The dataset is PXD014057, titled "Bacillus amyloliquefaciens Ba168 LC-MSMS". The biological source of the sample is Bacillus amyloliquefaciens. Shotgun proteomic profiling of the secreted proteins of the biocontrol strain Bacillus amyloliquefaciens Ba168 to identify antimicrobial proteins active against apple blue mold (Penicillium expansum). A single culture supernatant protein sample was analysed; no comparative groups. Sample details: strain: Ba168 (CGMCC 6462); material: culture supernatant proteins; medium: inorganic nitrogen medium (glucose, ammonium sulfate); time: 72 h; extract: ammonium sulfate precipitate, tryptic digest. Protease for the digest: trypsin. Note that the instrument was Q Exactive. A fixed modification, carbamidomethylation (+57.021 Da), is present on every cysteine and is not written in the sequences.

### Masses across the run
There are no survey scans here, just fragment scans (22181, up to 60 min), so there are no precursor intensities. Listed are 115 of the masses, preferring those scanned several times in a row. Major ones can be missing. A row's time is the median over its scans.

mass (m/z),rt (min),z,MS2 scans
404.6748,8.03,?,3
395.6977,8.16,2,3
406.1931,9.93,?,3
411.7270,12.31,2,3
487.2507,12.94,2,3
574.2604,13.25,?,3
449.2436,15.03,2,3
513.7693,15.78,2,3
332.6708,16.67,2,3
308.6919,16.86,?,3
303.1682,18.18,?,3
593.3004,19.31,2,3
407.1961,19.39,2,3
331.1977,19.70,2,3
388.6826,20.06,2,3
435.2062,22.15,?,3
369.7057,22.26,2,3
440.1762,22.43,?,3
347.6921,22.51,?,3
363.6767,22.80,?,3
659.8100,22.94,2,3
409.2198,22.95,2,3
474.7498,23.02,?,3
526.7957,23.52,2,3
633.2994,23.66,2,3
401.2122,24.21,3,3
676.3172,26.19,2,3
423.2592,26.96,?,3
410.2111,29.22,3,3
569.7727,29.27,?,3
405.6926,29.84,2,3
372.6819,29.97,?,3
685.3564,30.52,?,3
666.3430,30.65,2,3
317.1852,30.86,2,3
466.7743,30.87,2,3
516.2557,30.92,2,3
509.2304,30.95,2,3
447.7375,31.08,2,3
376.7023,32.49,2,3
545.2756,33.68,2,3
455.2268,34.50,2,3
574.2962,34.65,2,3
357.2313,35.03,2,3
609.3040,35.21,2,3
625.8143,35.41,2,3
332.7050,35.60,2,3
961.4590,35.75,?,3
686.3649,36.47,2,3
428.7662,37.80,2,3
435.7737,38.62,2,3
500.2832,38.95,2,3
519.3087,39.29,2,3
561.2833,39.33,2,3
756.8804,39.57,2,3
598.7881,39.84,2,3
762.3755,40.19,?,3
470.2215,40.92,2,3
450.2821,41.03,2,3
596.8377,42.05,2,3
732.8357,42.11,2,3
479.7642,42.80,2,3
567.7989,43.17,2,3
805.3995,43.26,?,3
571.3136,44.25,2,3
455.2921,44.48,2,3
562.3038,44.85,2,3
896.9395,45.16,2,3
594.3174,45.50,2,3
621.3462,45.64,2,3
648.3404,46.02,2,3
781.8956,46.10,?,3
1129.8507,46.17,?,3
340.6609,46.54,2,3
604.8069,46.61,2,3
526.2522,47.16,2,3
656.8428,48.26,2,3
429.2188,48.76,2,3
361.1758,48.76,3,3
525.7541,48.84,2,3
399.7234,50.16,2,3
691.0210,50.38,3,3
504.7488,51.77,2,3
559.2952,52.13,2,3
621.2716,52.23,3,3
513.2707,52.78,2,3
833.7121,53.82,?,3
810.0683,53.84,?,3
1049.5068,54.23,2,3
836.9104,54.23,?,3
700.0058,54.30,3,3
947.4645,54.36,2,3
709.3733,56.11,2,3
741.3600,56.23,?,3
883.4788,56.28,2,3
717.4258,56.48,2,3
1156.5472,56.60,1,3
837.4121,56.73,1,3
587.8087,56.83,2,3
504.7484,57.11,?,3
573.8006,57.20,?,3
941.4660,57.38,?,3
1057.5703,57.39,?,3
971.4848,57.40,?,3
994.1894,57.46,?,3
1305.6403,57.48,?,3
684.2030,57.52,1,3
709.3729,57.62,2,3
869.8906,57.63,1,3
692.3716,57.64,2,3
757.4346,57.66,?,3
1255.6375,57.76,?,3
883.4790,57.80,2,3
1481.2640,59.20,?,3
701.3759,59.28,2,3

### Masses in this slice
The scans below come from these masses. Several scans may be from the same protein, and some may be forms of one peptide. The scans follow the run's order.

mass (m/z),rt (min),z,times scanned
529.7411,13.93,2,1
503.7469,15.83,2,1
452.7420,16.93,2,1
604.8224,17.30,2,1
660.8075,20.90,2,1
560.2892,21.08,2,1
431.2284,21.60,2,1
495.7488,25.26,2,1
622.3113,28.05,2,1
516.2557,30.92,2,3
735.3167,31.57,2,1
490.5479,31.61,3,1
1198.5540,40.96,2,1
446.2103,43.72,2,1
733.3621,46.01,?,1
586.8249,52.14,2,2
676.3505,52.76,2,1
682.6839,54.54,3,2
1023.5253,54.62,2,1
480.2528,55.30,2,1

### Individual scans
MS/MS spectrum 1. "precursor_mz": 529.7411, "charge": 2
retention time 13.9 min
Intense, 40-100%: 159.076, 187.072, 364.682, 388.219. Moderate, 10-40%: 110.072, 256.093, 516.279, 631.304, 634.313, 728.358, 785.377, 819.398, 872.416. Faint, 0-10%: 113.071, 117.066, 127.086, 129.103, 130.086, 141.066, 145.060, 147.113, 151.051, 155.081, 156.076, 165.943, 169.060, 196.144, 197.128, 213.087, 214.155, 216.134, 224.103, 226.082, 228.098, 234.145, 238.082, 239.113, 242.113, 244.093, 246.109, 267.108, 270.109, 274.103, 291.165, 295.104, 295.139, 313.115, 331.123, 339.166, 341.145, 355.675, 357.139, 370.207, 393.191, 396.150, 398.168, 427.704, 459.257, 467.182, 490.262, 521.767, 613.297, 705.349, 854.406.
Candidates, best first:
1) DASGPDGAPGSK [99%]
Fragment assignments:
- 388.22: y(4)
- 364.68: y(8)^2
- 159.08: a(2)
- 187.07: b(2)
- 728.36: y(8)
- 631.30: y(7)
- 516.28: y(6)
- 785.38: y(9)
- 872.42: y(10)
- 256.09: b(3)-H2O
- 313.12: b(4)-H2O
- 129.10: y(1)-H2O
- 213.09: internal PD
- 270.11: internal GPD
- 393.19: y(9)^2
- 274.10: b(3)
- 127.09: internal GP-CO
- 147.11: y(1)
- 234.15: y(2)
- 145.06: internal SG
- 242.11: internal SGP
- 291.17: y(3)
- 155.08: internal GP
- 370.21: y(4)-H2O
- 130.09: y(1)-NH3
- 459.26: y(5)
- 341.15: internal PDGA
- 169.06: b(2)-H2O
- 216.13: y(2)-H2O
- 224.10: internal SGP-H2O
- 427.70: y(10)-H2O^2
- 355.68: y(8)-H2O^2
- 244.09: internal DGA
- 117.07: internal SG-CO
- 246.11: a(3)
- 854.41: y(10)-H2O
- 613.30: y(7)-H2O
- 357.14: internal SGPD
- 331.12: b(4)

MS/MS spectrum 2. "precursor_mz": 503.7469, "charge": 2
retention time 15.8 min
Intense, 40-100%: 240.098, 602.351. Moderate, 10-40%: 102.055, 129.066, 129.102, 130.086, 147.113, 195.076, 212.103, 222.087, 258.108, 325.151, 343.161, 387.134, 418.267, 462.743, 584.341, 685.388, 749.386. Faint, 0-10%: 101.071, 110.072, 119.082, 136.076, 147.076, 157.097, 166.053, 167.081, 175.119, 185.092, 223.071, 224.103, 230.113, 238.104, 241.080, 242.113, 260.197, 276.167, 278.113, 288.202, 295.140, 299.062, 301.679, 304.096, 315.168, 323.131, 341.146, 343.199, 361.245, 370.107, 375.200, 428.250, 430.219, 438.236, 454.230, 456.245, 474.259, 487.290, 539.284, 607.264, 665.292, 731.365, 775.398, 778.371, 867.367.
Candidates, best first:
1) EQM[+15.9949]PSGTLK [99%]
Fragment assignments:
- 602.35: y(6)
- 240.10: b(2)-H2O
- 147.11: y(1)
- 129.10: y(1)-H2O
- 685.39: y(7)-CH4SO
- 387.13: b(3)-H2O
- 130.09: y(1)-NH3
- 749.39: y(7)
- 258.11: b(2)
- 343.16: internal PSGT
- 102.06: a(1)
- 418.27: y(4)
- 584.34: y(6)-H2O
- 260.20: y(2)
- 343.20: y(7)-CH4SO^2
- 301.68: y(6)^2
- 456.25: internal PSGTL
- 230.11: a(2)
- 167.08: internal PS-H2O
- 241.08: b(2)-NH3
- 101.07: immonium Q
- 361.25: y(3)
- 430.22: y(8)-H2O^2
- 185.09: internal PS
- 341.15: b(3)-CH4SO
- 487.29: y(5)-H2O
- 157.10: internal PS-CO
- 242.11: internal PSG
- 375.20: y(7)^2
- 224.10: internal PSG-H2O

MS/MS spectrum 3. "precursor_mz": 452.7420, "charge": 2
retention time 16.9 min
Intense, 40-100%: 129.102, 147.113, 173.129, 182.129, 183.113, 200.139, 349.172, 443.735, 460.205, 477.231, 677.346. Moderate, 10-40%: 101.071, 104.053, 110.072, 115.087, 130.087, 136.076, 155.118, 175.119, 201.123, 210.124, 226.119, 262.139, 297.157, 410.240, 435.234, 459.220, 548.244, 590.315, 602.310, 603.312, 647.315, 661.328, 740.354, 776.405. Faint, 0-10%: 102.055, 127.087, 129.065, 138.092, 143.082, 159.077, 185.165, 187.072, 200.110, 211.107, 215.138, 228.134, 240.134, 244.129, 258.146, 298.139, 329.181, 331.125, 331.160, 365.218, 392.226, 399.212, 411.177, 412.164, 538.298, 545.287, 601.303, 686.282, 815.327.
Candidates, best first:
1) QVSIQSDK [99%]
Fragment assignments:
- 677.35: y(6)
- 183.11: internal SI-H2O
- 129.10: y(1)-H2O
- 443.74: precursor-H2O^2
- 173.13: internal SI-CO
- 147.11: y(1)
- 349.17: y(3)
- 477.23: y(4)
- 200.14: a(2)
- 460.21: y(4)-NH3
- 130.09: y(1)-NH3
- 262.14: y(2)
- 101.07: a(1)
- 459.22: y(4)-H2O
- 590.32: y(5)
- 201.12: internal SI
- 210.12: b(2)-H2O
- 297.16: b(3)-H2O
- 740.35: b(7)-H2O
- 410.24: b(4)-H2O
- 244.13: y(2)-H2O
- 538.30: b(5)-H2O
- 211.11: b(2)-NH3
- 331.13: internal QSD
- 228.13: b(2)
- 329.18: internal SIQ
- 298.14: b(3)-NH3
- 331.16: y(3)-H2O

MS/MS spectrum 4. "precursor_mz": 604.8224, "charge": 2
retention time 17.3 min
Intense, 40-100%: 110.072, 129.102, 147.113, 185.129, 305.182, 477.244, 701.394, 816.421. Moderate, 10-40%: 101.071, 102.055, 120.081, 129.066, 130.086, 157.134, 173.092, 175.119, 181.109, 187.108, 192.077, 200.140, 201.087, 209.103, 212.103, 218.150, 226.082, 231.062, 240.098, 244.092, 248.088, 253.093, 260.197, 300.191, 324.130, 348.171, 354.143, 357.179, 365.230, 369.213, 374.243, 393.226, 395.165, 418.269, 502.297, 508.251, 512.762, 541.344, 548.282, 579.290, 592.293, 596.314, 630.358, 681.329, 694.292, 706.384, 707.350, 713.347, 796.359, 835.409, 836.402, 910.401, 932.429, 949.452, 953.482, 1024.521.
Candidates, best first:
1) LAAHDAQQNLK [99%]
Fragment assignments:
- 816.42: y(7)
- 110.07: immonium H
- 477.24: y(8)^2
- 147.11: y(1)
- 129.10: y(1)-H2O
- 185.13: b(2)
- 701.39: y(6)
- 949.45: b(9)
- 130.09: y(1)-NH3
- 512.76: y(9)^2
- 157.13: a(2)
- 209.10: internal AH
- 835.41: b(8)
- 707.35: b(7)
- 548.28: y(10)^2
- 953.48: y(8)
- 101.07: immonium Q
- 324.13: internal AHD
- 508.25: b(5)
- 365.23: a(4)
- 260.20: y(2)
- 1024.52: y(9)
- 253.09: internal HD
- 181.11: internal AH-CO
- 374.24: y(3)
- 579.29: b(6)
- 393.23: b(4)
- 932.43: b(9)-NH3
- 596.31: precursor-NH3^2
- 502.30: y(4)
- 630.36: y(5)
- 395.17: internal AAHD

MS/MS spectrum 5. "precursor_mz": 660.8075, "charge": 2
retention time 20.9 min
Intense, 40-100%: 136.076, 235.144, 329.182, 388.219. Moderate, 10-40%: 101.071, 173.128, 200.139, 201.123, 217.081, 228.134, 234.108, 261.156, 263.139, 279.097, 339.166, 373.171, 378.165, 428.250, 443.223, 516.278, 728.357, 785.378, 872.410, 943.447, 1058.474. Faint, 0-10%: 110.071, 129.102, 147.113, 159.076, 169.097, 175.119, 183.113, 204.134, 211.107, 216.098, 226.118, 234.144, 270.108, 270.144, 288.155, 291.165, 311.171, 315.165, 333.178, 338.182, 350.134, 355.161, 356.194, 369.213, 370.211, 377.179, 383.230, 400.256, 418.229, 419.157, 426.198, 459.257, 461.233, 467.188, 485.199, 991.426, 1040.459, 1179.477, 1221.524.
Relative to scan 1, the neutral mass is about 262.13 Da heavier. The peaks in common include scan 1's y(2), y(3), y(4), y(5), y(6), y(8), y(9) and y(10).
Candidates, best first:
1) VYDASGPDGAPGSK [99%]
Fragment assignments:
- 388.22: y(4)
- 136.08: immonium Y
- 235.14: a(2)
- 1058.47: y(12)
- 785.38: y(9)
- 872.41: y(10)
- 378.17: b(3)
- 728.36: y(8)
- 516.28: y(6)
- 943.45: y(11)
- 263.14: b(2)
- 279.10: internal YD
- 216.10: internal ASG
- 129.10: y(1)-H2O
- 370.21: y(4)-H2O
- 350.13: internal YDA
- 147.11: y(1)
- 234.14: y(2)
- 291.17: y(3)
- 459.26: y(5)
- 159.08: internal AS
- 270.11: internal GPD
- 1040.46: y(12)-H2O
- 169.10: internal AP
- 226.12: internal GAP

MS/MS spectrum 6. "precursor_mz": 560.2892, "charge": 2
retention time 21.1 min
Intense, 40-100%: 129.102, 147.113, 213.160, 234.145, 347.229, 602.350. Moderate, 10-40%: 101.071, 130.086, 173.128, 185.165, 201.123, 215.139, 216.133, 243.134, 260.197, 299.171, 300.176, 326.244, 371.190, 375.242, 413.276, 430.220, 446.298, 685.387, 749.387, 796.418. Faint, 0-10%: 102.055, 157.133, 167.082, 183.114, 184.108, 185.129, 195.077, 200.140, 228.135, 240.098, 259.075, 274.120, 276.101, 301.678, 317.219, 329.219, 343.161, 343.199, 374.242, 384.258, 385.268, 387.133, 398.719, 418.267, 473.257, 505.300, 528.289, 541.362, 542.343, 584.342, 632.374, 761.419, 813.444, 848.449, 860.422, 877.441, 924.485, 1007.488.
Compared with scan 2, this peptide measures about 113.08 Da heavier. Shared peaks include that scan's y(1), y(2), y(4), y(6), y(6)^2 and y(7). Shifted by that mass: scan 2's b(2) to 371.19 (b(3) here).
Candidates, best first:
1) LEQM[+15.9949]PSGTLK [99%]
Fragment assignments:
- 602.35: y(6)
- 147.11: y(1)
- 129.10: y(1)-H2O
- 215.14: a(2)
- 130.09: y(1)-NH3
- 101.07: immonium Q
- 260.20: y(2)
- 243.13: b(2)
- 685.39: y(7)-CH4SO
- 749.39: y(7)
- 371.19: b(3)
- 430.22: y(8)-H2O^2
- 418.27: y(4)
- 877.44: y(8)
- 584.34: y(6)-H2O
- 860.42: y(8)-NH3
- 102.06: immonium E
- 505.30: y(5)
- 301.68: y(6)^2
- 343.16: internal PSGT
- 813.44: y(8)-CH4SO
- 528.29: precursor-CH4SO^2
- 343.20: a(3)

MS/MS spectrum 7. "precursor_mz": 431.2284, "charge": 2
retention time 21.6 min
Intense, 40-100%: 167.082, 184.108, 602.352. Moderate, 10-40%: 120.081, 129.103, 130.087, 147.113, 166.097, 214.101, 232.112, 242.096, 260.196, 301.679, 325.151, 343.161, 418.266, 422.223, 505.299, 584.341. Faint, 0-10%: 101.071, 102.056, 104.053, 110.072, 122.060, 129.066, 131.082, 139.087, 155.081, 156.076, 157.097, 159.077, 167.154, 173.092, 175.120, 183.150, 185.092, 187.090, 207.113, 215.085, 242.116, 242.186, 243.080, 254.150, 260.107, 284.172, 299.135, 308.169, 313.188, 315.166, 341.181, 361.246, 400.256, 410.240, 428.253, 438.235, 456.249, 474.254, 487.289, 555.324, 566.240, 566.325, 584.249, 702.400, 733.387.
Compared with scan 2, the neutral mass is about 145.04 Da lighter. Shared peaks include that scan's y(1), y(2), y(3), y(4), y(6) and y(6)^2.
Candidates, best first:
1) QMPSGTLK [99%]
Fragment assignments:
- 167.08: internal PS-H2O
- 602.35: y(6)
- 301.68: y(6)^2
- 505.30: y(5)
- 147.11: y(1)
- 129.10: y(1)-H2O
- 343.16: internal PSGT
- 130.09: y(1)-NH3
- 232.11: a(2)
- 242.10: b(2)-H2O
- 260.20: y(2)
- 584.34: y(6)-H2O
- 422.22: precursor-H2O^2
- 418.27: y(4)
- 101.07: a(1)
- 185.09: internal PS
- 456.25: internal PSGTL
- 131.08: internal GT-CO
- 104.05: immonium M
- 487.29: y(5)-H2O
- 733.39: y(7)
- 157.10: internal PS-CO
- 361.25: y(3)
- 243.08: b(2)-NH3
- 584.25: b(6)-H2O
- 242.12: internal PSG
- 159.08: internal GT
- 260.11: b(2)
- 242.19: y(2)-H2O
- 400.26: y(4)-H2O

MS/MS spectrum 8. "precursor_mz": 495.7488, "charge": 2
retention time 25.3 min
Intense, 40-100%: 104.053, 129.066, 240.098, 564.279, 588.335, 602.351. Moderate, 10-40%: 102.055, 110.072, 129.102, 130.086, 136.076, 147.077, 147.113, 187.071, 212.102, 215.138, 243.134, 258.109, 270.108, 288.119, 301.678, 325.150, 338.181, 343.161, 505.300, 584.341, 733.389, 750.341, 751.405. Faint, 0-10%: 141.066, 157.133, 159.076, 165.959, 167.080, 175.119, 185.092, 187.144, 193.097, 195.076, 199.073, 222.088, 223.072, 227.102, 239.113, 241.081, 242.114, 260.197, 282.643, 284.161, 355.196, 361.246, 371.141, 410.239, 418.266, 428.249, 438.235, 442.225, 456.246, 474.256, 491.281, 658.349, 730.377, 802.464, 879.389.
Compared with scan 2, the neutral mass is about 16.00 Da lighter. The peaks in common include that scan's b(2), y(1), y(2), y(3), y(4), y(6) and y(6)^2. Moved by the same mass: that scan's y(7) to 733.39.
Candidates, best first:
1) EQMPSGTLK [99%]
Fragment assignments:
- 602.35: y(6)
- 104.05: immonium M
- 240.10: b(2)-H2O
- 733.39: y(7)
- 343.16: internal PSGT
- 147.11: y(1)
- 301.68: y(6)^2
- 215.14: internal TL
- 258.11: b(2)
- 505.30: y(5)
- 129.10: y(1)-H2O
- 102.06: a(1)
- 130.09: y(1)-NH3
- 584.34: y(6)-H2O
- 456.25: internal PSGTL
- 418.27: y(4)
- 242.11: internal PSG
- 185.09: internal PS
- 159.08: internal GT
- 187.14: internal TL-CO
- 241.08: b(2)-NH3
- 141.07: internal GT-H2O
- 371.14: b(3)-H2O
- 260.20: y(2)
- 167.08: internal PS-H2O
- 361.25: y(3)

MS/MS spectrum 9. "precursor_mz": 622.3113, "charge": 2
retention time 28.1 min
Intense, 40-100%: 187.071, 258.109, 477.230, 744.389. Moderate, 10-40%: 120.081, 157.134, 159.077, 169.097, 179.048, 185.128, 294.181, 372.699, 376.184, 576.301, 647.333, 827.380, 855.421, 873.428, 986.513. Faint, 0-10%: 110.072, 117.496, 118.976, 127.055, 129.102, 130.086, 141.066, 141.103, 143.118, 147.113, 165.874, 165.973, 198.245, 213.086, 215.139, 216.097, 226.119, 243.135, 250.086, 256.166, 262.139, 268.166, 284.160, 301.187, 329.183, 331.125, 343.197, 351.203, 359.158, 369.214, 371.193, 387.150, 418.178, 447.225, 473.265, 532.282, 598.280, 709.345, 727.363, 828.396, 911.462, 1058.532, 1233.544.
Candidates, best first:
1) DAAIEPAVTNDK [99%]
Fragment assignments:
- 187.07: b(2)
- 258.11: b(3)
- 744.39: y(7)
- 477.23: y(4)
- 159.08: a(2)
- 157.13: internal AI-CO
- 873.43: y(8)
- 855.42: y(8)-H2O
- 376.18: y(3)
- 372.70: y(7)^2
- 185.13: internal AI
- 576.30: y(5)
- 986.51: y(9)
- 169.10: internal PA
- 647.33: y(6)
- 129.10: y(1)-H2O
- 371.19: b(4)
- 268.17: internal PAV
- 147.11: y(1)
- 343.20: a(4)
- 215.14: internal IE-CO
- 216.10: internal TN
- 331.13: internal TND
- 262.14: y(2)
- 727.36: y(7)-NH3
- 598.28: internal PAVTND
- 359.16: y(3)-NH3
- 243.14: internal IE
- 141.10: internal PA-CO
- 369.21: internal PAVT
- 130.09: y(1)-NH3
- 256.17: internal AAI

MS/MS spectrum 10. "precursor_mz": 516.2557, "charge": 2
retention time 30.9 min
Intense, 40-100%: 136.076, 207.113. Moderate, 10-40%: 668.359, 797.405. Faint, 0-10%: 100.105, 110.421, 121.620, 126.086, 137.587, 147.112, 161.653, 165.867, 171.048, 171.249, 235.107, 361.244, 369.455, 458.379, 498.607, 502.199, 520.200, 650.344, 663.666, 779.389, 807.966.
Candidates, best first:
1) AYEGSYTIK [98%]
Fragment assignments:
- 136.08: immonium Y
- 207.11: a(2)
- 797.41: y(7)
- 668.36: y(6)
- 235.11: b(2)
- 779.39: y(7)-H2O
- 147.11: y(1)
- 361.24: y(3)
- 650.34: y(6)-H2O

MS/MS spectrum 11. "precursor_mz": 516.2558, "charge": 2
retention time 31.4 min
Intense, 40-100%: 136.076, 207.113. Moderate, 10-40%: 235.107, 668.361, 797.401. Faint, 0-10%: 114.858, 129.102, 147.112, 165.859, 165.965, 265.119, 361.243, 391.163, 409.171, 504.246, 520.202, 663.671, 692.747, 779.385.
The same precursor as scan 10. Shared peaks include scan 10's b(2), y(1), y(3), y(6) and y(7).
Candidates, best first:
1) AYEGSYTIK [99%]
Fragment assignments:
- 136.08: immonium Y
- 207.11: a(2)
- 797.40: y(7)
- 668.36: y(6)
- 235.11: b(2)
- 779.39: y(7)-H2O
- 265.12: internal YT
- 147.11: y(1)
- 409.17: internal GSYT
- 129.10: y(1)-H2O
- 361.24: y(3)

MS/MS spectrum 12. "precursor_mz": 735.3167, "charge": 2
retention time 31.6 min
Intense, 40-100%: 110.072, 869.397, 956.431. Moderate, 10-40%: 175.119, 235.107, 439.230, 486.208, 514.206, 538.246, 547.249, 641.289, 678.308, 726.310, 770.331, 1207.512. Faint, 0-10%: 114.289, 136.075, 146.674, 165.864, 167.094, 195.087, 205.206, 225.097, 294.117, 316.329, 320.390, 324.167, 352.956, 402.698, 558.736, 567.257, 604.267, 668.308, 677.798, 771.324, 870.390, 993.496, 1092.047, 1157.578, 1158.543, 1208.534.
Candidates, best first:
1) DFGGHSVESDTYR [99%]
Fragment assignments:
- 956.43: y(8)
- 110.07: immonium H
- 869.40: y(7)
- 770.33: y(6)
- 726.31: precursor-H2O^2
- 486.21: a(5)
- 439.23: y(3)
- 547.25: y(9)^2
- 235.11: a(2)
- 641.29: y(5)
- 175.12: y(1)
- 514.21: b(5)
- 538.25: y(9)-H2O^2
- 677.80: y(12)^2
- 225.10: internal HS
- 604.27: y(11)^2
- 136.08: immonium Y
- 195.09: internal GH
- 167.09: internal GH-CO
- 324.17: internal HSV

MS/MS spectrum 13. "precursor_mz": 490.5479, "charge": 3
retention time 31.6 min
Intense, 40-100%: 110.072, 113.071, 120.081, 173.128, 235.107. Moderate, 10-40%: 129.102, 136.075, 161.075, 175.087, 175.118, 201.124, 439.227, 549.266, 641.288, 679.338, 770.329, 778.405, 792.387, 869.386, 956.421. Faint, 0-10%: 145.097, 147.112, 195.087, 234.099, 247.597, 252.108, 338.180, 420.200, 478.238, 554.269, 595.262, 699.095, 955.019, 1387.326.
Same neutral mass as scan 12, in a different charge state and at about the same time. Recurring here: that scan's y(1), y(3), y(5), y(6), y(7) and y(8).
Candidates, best first:
1) DFGGHSVESDTYR [99%]
Fragment assignments:
- 235.11: a(2)
- 120.08: immonium F
- 110.07: immonium H
- 439.23: y(3)
- 956.42: y(8)
- 136.08: immonium Y
- 641.29: y(5)
- 770.33: y(6)
- 175.12: y(1)
- 869.39: y(7)
- 252.11: internal GGH
- 338.18: y(2)
- 595.26: y(11)-H2O^2
- 195.09: internal GH

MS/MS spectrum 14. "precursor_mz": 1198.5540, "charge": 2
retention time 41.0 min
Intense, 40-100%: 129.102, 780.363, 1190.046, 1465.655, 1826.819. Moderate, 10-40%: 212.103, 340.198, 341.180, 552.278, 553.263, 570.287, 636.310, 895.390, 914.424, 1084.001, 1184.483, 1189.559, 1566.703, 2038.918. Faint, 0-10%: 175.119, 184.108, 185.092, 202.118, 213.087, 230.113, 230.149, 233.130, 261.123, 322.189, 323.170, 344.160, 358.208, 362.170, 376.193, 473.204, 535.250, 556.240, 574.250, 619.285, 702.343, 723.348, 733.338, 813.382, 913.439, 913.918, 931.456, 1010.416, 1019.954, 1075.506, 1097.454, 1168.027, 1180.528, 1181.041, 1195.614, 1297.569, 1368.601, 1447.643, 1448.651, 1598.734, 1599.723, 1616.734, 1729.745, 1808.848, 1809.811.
Candidates, best first:
1) QTKPDPYTPALSSDDGSPYSNR [99%]
Fragment assignments:
- 1190.05: precursor-NH3^2
- 1826.82: y(17)
- 1465.66: y(14)
- 780.36: y(7)
- 553.26: b(5)-NH3
- 552.28: b(5)-H2O
- 1189.56: precursor-H2O^2
- 570.29: b(5)
- 895.39: y(8)
- 340.20: b(3)-H2O
- 1184.48: y(11)
- 1566.70: y(15)
- 212.10: b(2)-H2O
- 914.42: b(8)-NH3
- 1084.00: y(20)^2
- 636.31: y(5)
- 341.18: b(3)-NH3
- 230.11: b(2)
- 1019.95: y(19)^2
- 913.44: b(8)-H2O
- 813.38: b(7)-NH3
- 213.09: b(2)-NH3
- 1097.45: y(10)
- 1297.57: y(12)
- 185.09: internal SP
- 230.15: internal TK
- 175.12: y(1)
- 574.25: internal PDPYT
- 362.17: internal PYT
- 931.46: b(8)
- 1599.72: b(15)-NH3
- 261.12: internal PY
- 913.92: y(17)^2
- 358.21: b(3)
- 202.12: a(2)
- 344.16: internal PYT-H2O
- 473.20: internal PDPY
- 619.29: y(5)-NH3
- 1616.73: b(15)
- 1448.65: y(14)-H2O 13C
- 376.19: y(3)
- 1368.60: y(13)
- 233.13: internal PY-CO
- 1447.64: y(14)-H2O
- 733.34: y(14)^2
- 723.35: y(6)
- 1598.73: b(15)-H2O
- 1010.42: y(9)

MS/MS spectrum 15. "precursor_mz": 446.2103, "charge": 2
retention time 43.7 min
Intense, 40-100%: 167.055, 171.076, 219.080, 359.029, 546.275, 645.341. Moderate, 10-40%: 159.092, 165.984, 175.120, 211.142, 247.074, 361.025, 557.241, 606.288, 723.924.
Candidates, best first:
1) DMVNAWR [95%]
Fragment assignments:
- 219.08: a(2)
- 546.28: y(4)
- 645.34: y(5)
- 247.07: b(2)
- 159.09: immonium W
- 175.12: y(1)

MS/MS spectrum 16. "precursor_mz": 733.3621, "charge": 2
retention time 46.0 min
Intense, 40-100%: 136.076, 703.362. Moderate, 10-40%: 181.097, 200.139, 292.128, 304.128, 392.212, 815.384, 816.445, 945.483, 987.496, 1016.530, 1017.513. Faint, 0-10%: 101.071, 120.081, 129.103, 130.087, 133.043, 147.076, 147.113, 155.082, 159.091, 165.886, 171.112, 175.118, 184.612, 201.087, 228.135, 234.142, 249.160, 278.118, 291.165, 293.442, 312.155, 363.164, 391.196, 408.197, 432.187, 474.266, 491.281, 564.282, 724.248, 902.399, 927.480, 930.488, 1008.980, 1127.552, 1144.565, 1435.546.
Candidates, best first:
1) GTYQAEIPDVTGSK [99%]
Fragment assignments:
- 136.08: immonium Y
- 703.36: y(7)
- 1016.53: y(10)
- 945.48: y(9)
- 816.45: y(8)
- 292.13: internal YQ
- 392.21: y(4)
- 304.13: b(3)-H2O
- 129.10: y(1)-H2O
- 491.28: y(5)
- 101.07: immonium Q
- 1127.55: y(11)-NH3
- 312.16: internal PDV
- 130.09: y(1)-NH3
- 291.17: y(3)
- 564.28: y(11)-NH3^2
- 147.11: y(1)
- 927.48: y(9)-H2O
- 1144.57: y(11)
- 432.19: b(4)-H2O
- 363.16: internal YQA
- 234.14: y(2)
- 201.09: internal AE

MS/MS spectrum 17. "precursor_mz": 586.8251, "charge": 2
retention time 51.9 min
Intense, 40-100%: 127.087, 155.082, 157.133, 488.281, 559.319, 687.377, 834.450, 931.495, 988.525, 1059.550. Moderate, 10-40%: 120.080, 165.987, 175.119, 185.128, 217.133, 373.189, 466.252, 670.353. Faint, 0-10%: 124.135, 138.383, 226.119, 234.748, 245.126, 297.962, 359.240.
Candidates, best first:
1) IAGPFQAEALR [99%]
Fragment assignments:
- 988.53: y(9)
- 559.32: y(5)
- 834.45: y(7)
- 687.38: y(6)
- 155.08: internal GP
- 157.13: a(2)
- 931.50: y(8)
- 1059.55: y(10)
- 127.09: internal GP-CO
- 488.28: y(4)
- 185.13: b(2)
- 466.25: y(8)^2
- 217.13: internal PF-CO
- 670.35: y(6)-NH3
- 175.12: y(1)
- 373.19: internal PFQ
- 120.08: immonium F
- 226.12: internal AGP
- 359.24: y(3)
- 245.13: internal PF

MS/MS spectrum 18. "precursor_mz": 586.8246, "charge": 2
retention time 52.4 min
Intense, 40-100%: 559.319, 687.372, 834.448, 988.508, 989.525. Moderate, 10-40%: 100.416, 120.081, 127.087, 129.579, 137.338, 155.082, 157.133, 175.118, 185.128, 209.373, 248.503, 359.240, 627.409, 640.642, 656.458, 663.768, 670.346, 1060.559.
Same precursor as scan 17. Shared peaks include that scan's b(2), y(1), y(3), y(5), y(6) and y(7).
Candidates, best first:
1) IAGPFQAEALR [99%]
Fragment assignments:
- 559.32: y(5)
- 687.37: y(6)
- 834.45: y(7)
- 155.08: internal GP
- 359.24: y(3)
- 157.13: a(2)
- 185.13: b(2)
- 175.12: y(1)
- 670.35: y(6)-NH3
- 127.09: internal GP-CO
- 120.08: immonium F

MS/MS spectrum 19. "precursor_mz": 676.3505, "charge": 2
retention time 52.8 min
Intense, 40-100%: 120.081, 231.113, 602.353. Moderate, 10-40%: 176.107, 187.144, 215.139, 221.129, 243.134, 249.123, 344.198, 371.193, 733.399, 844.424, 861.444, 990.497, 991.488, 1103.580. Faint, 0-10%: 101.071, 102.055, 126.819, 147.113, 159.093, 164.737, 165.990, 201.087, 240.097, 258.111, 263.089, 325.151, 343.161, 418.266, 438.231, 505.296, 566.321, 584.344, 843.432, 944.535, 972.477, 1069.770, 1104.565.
Compared with scan 8, this peptide measures about 361.20 Da heavier. Shared peaks include that scan's y(1), y(4), y(5), y(6) and y(7).
Candidates, best first:
1) FTLEQMPSGTLK [99%]
Fragment assignments:
- 602.35: y(6)
- 120.08: immonium F
- 231.11: b(2)-H2O
- 221.13: a(2)
- 733.40: y(7)
- 990.50: y(9)
- 344.20: b(3)-H2O
- 1103.58: y(10)
- 844.42: y(8)-NH3
- 187.14: internal TL-CO
- 215.14: internal TL
- 249.12: b(2)
- 861.44: y(8)
- 371.19: internal LEQ
- 243.13: internal LE
- 343.16: internal PSGT
- 972.48: y(9)-H2O
- 258.11: internal EQ
- 101.07: immonium Q
- 584.34: y(6)-H2O
- 843.43: y(8)-H2O
- 418.27: y(4)
- 147.11: y(1)
- 505.30: y(5)
- 102.06: immonium E
- 240.10: internal EQ-H2O

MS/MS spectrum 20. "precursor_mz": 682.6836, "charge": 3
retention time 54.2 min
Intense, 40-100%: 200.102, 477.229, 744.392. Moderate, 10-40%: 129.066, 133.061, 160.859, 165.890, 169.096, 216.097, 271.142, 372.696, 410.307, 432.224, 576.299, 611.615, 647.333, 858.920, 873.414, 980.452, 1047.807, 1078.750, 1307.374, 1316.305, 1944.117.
Against scan 9, this peptide measures about 802.42 Da heavier. The peaks in common include scan 9's y(4), y(5), y(6), y(7) and y(7)^2.
Candidates, best first:
1) GAALYVVEDAAIEPAVTNDK [90%]
Fragment assignments:
- 744.39: y(7)
- 477.23: y(4)
- 200.10: b(3)
- 372.70: y(7)^2
- 576.30: y(5)
- 169.10: internal PA
- 647.33: y(6)
- 129.07: b(2)
- 858.92: y(16)-NH3^2
- 216.10: internal TN

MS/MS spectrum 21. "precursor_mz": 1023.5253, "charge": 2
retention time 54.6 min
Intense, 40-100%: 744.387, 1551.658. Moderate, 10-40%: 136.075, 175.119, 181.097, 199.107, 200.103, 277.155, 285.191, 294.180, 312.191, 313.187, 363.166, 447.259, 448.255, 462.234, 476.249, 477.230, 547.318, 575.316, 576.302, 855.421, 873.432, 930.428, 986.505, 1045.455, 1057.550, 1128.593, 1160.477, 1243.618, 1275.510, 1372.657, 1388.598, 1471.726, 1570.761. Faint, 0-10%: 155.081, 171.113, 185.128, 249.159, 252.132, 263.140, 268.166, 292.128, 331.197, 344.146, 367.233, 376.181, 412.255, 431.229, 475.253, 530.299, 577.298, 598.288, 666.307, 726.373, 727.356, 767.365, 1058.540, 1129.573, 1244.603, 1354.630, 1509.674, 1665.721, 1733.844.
Same neutral mass as scan 20, at another charge and at about the same time. Shared peaks include scan 20's b(3), y(4), y(5) and y(7).
Candidates, best first:
1) GAALYVVEDAAIEPAVTNDK [99%]
Fragment assignments:
- 744.39: y(7)
- 477.23: y(4)
- 200.10: b(3)
- 873.43: y(8)
- 1372.66: y(13)
- 313.19: b(4)
- 476.25: b(5)
- 1057.55: y(10)
- 1471.73: y(14)
- 136.08: immonium Y
- 986.51: y(9)
- 1128.59: y(11)
- 448.26: a(5)
- 1243.62: y(12)
- 855.42: y(8)-H2O
- 575.32: b(6)
- 285.19: a(4)
- 576.30: y(5)
- 447.26: internal ALYV
- 277.16: internal LY
- 268.17: internal PAV
- 249.16: internal LY-CO
- 171.11: internal AV
- 376.18: y(3)
- 727.36: y(7)-NH3
- 185.13: internal AL
- 726.37: y(7)-H2O
- 1354.63: y(13)-H2O
- 263.14: internal YV
- 1733.84: y(16)
- 344.15: internal VED

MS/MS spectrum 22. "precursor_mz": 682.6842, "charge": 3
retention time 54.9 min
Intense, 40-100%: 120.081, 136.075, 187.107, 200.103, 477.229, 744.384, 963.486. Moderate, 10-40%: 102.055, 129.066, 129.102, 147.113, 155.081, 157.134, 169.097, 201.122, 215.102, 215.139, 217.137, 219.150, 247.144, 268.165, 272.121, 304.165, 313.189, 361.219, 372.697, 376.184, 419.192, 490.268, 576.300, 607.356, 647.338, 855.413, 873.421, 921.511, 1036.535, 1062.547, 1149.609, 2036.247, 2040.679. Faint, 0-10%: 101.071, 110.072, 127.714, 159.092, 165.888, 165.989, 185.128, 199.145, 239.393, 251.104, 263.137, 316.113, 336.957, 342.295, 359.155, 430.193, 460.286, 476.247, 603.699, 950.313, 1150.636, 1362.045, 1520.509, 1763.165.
The same precursor as scan 20. Shared peaks include scan 20's b(2), b(3), y(4), y(5), y(6), y(7) and y(7)^2.
Candidates, best first:
1) GAALYVVEDAAIEPAVTNDK [99%]
Fragment assignments:
- 744.38: y(7)
- 136.08: immonium Y
- 477.23: y(4)
- 200.10: b(3)
- 576.30: y(5)
- 372.70: y(7)^2
- 129.07: b(2)
- 855.41: y(8)-H2O
- 102.06: immonium E
- 147.11: y(1)
- 268.17: internal PAV
- 647.34: y(6)
- 313.19: b(4)
- 873.42: y(8)
- 129.10: y(1)-H2O
- 376.18: y(3)
- 316.11: internal EDA
- 430.19: internal VTND
- 476.25: b(5)
- 359.16: y(3)-NH3
- 101.07: a(2)

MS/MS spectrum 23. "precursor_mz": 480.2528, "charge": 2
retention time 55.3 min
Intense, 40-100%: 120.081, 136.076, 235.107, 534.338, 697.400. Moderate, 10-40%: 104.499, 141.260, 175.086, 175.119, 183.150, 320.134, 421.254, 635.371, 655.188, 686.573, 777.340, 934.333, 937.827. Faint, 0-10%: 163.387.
Candidates, best first:
1) DFYLVFR [85%]
Fragment assignments:
- 235.11: a(2)
- 136.08: immonium Y
- 534.34: y(4)
- 697.40: y(5)
- 120.08: immonium F
- 421.25: y(3)
- 175.12: y(1)

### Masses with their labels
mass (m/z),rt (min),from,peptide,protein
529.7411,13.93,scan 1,DASGPDGAPGSK,S8 family serine peptidase (A0AAP4DJF9)
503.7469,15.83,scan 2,EQM[+15.9949]PSGTLK,S8 family serine peptidase (A0AAP4DJF9)
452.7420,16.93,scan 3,QVSIQSDK,S8 family serine peptidase (A0AAP4DJF9)
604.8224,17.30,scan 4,LAAHDAQQNLK,S8 family serine peptidase (A0AAP4DJF9)
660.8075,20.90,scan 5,VYDASGPDGAPGSK,a variant or close relative of S8 family serine peptidase (A0AAP4DJF9)
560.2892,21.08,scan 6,LEQM[+15.9949]PSGTLK,S8 family serine peptidase (A0AAP4DJF9)
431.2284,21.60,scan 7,QMPSGTLK,S8 family serine peptidase (A0AAP4DJF9)
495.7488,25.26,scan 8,EQMPSGTLK,S8 family serine peptidase (A0AAP4DJF9)
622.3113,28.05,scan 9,DAAIEPAVTNDK,S8 family serine peptidase (A0AAP4DJF9)
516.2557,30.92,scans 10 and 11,AYEGSYTIK,S8 family serine peptidase (A0AAP4DJF9)
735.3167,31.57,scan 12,DFGGHSVESDTYR,S8 family serine peptidase (A0AAP4DJF9)
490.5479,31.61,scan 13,DFGGHSVESDTYR,S8 family serine peptidase (A0AAP4DJF9)
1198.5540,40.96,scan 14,QTKPDPYTPALSSDDGSPYSNR,S8 family serine peptidase (A0AAP4DJF9)
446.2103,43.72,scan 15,DMVNAWR,S8 family serine peptidase (A0AAP4DJF9)
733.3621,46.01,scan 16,GTYQAEIPDVTGSK,S8 family serine peptidase (A0AAP4DJF9)
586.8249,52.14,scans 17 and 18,IAGPFQAEALR,S8 family serine peptidase (A0AAP4DJF9)
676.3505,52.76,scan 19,FTLEQMPSGTLK,S8 family serine peptidase (A0AAP4DJF9)
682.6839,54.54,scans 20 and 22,GAALYVVEDAAIEPAVTNDK,S8 family serine peptidase (A0AAP4DJF9)
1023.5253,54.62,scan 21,GAALYVVEDAAIEPAVTNDK,S8 family serine peptidase (A0AAP4DJF9)
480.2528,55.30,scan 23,DFYLVFR,S8 family serine peptidase (A0AAP4DJF9)

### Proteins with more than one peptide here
- Scans 1, 2, 3, 4, 5, 6, 7, 8, 9, 10, 11, 12, 13, 14, 15, 16, 17, 18, 19, 20, 21, 22 and 23: 17 peptides of S8 family serine peptidase (PV946_12300, A0AAP4DJF9) or of its close relatives.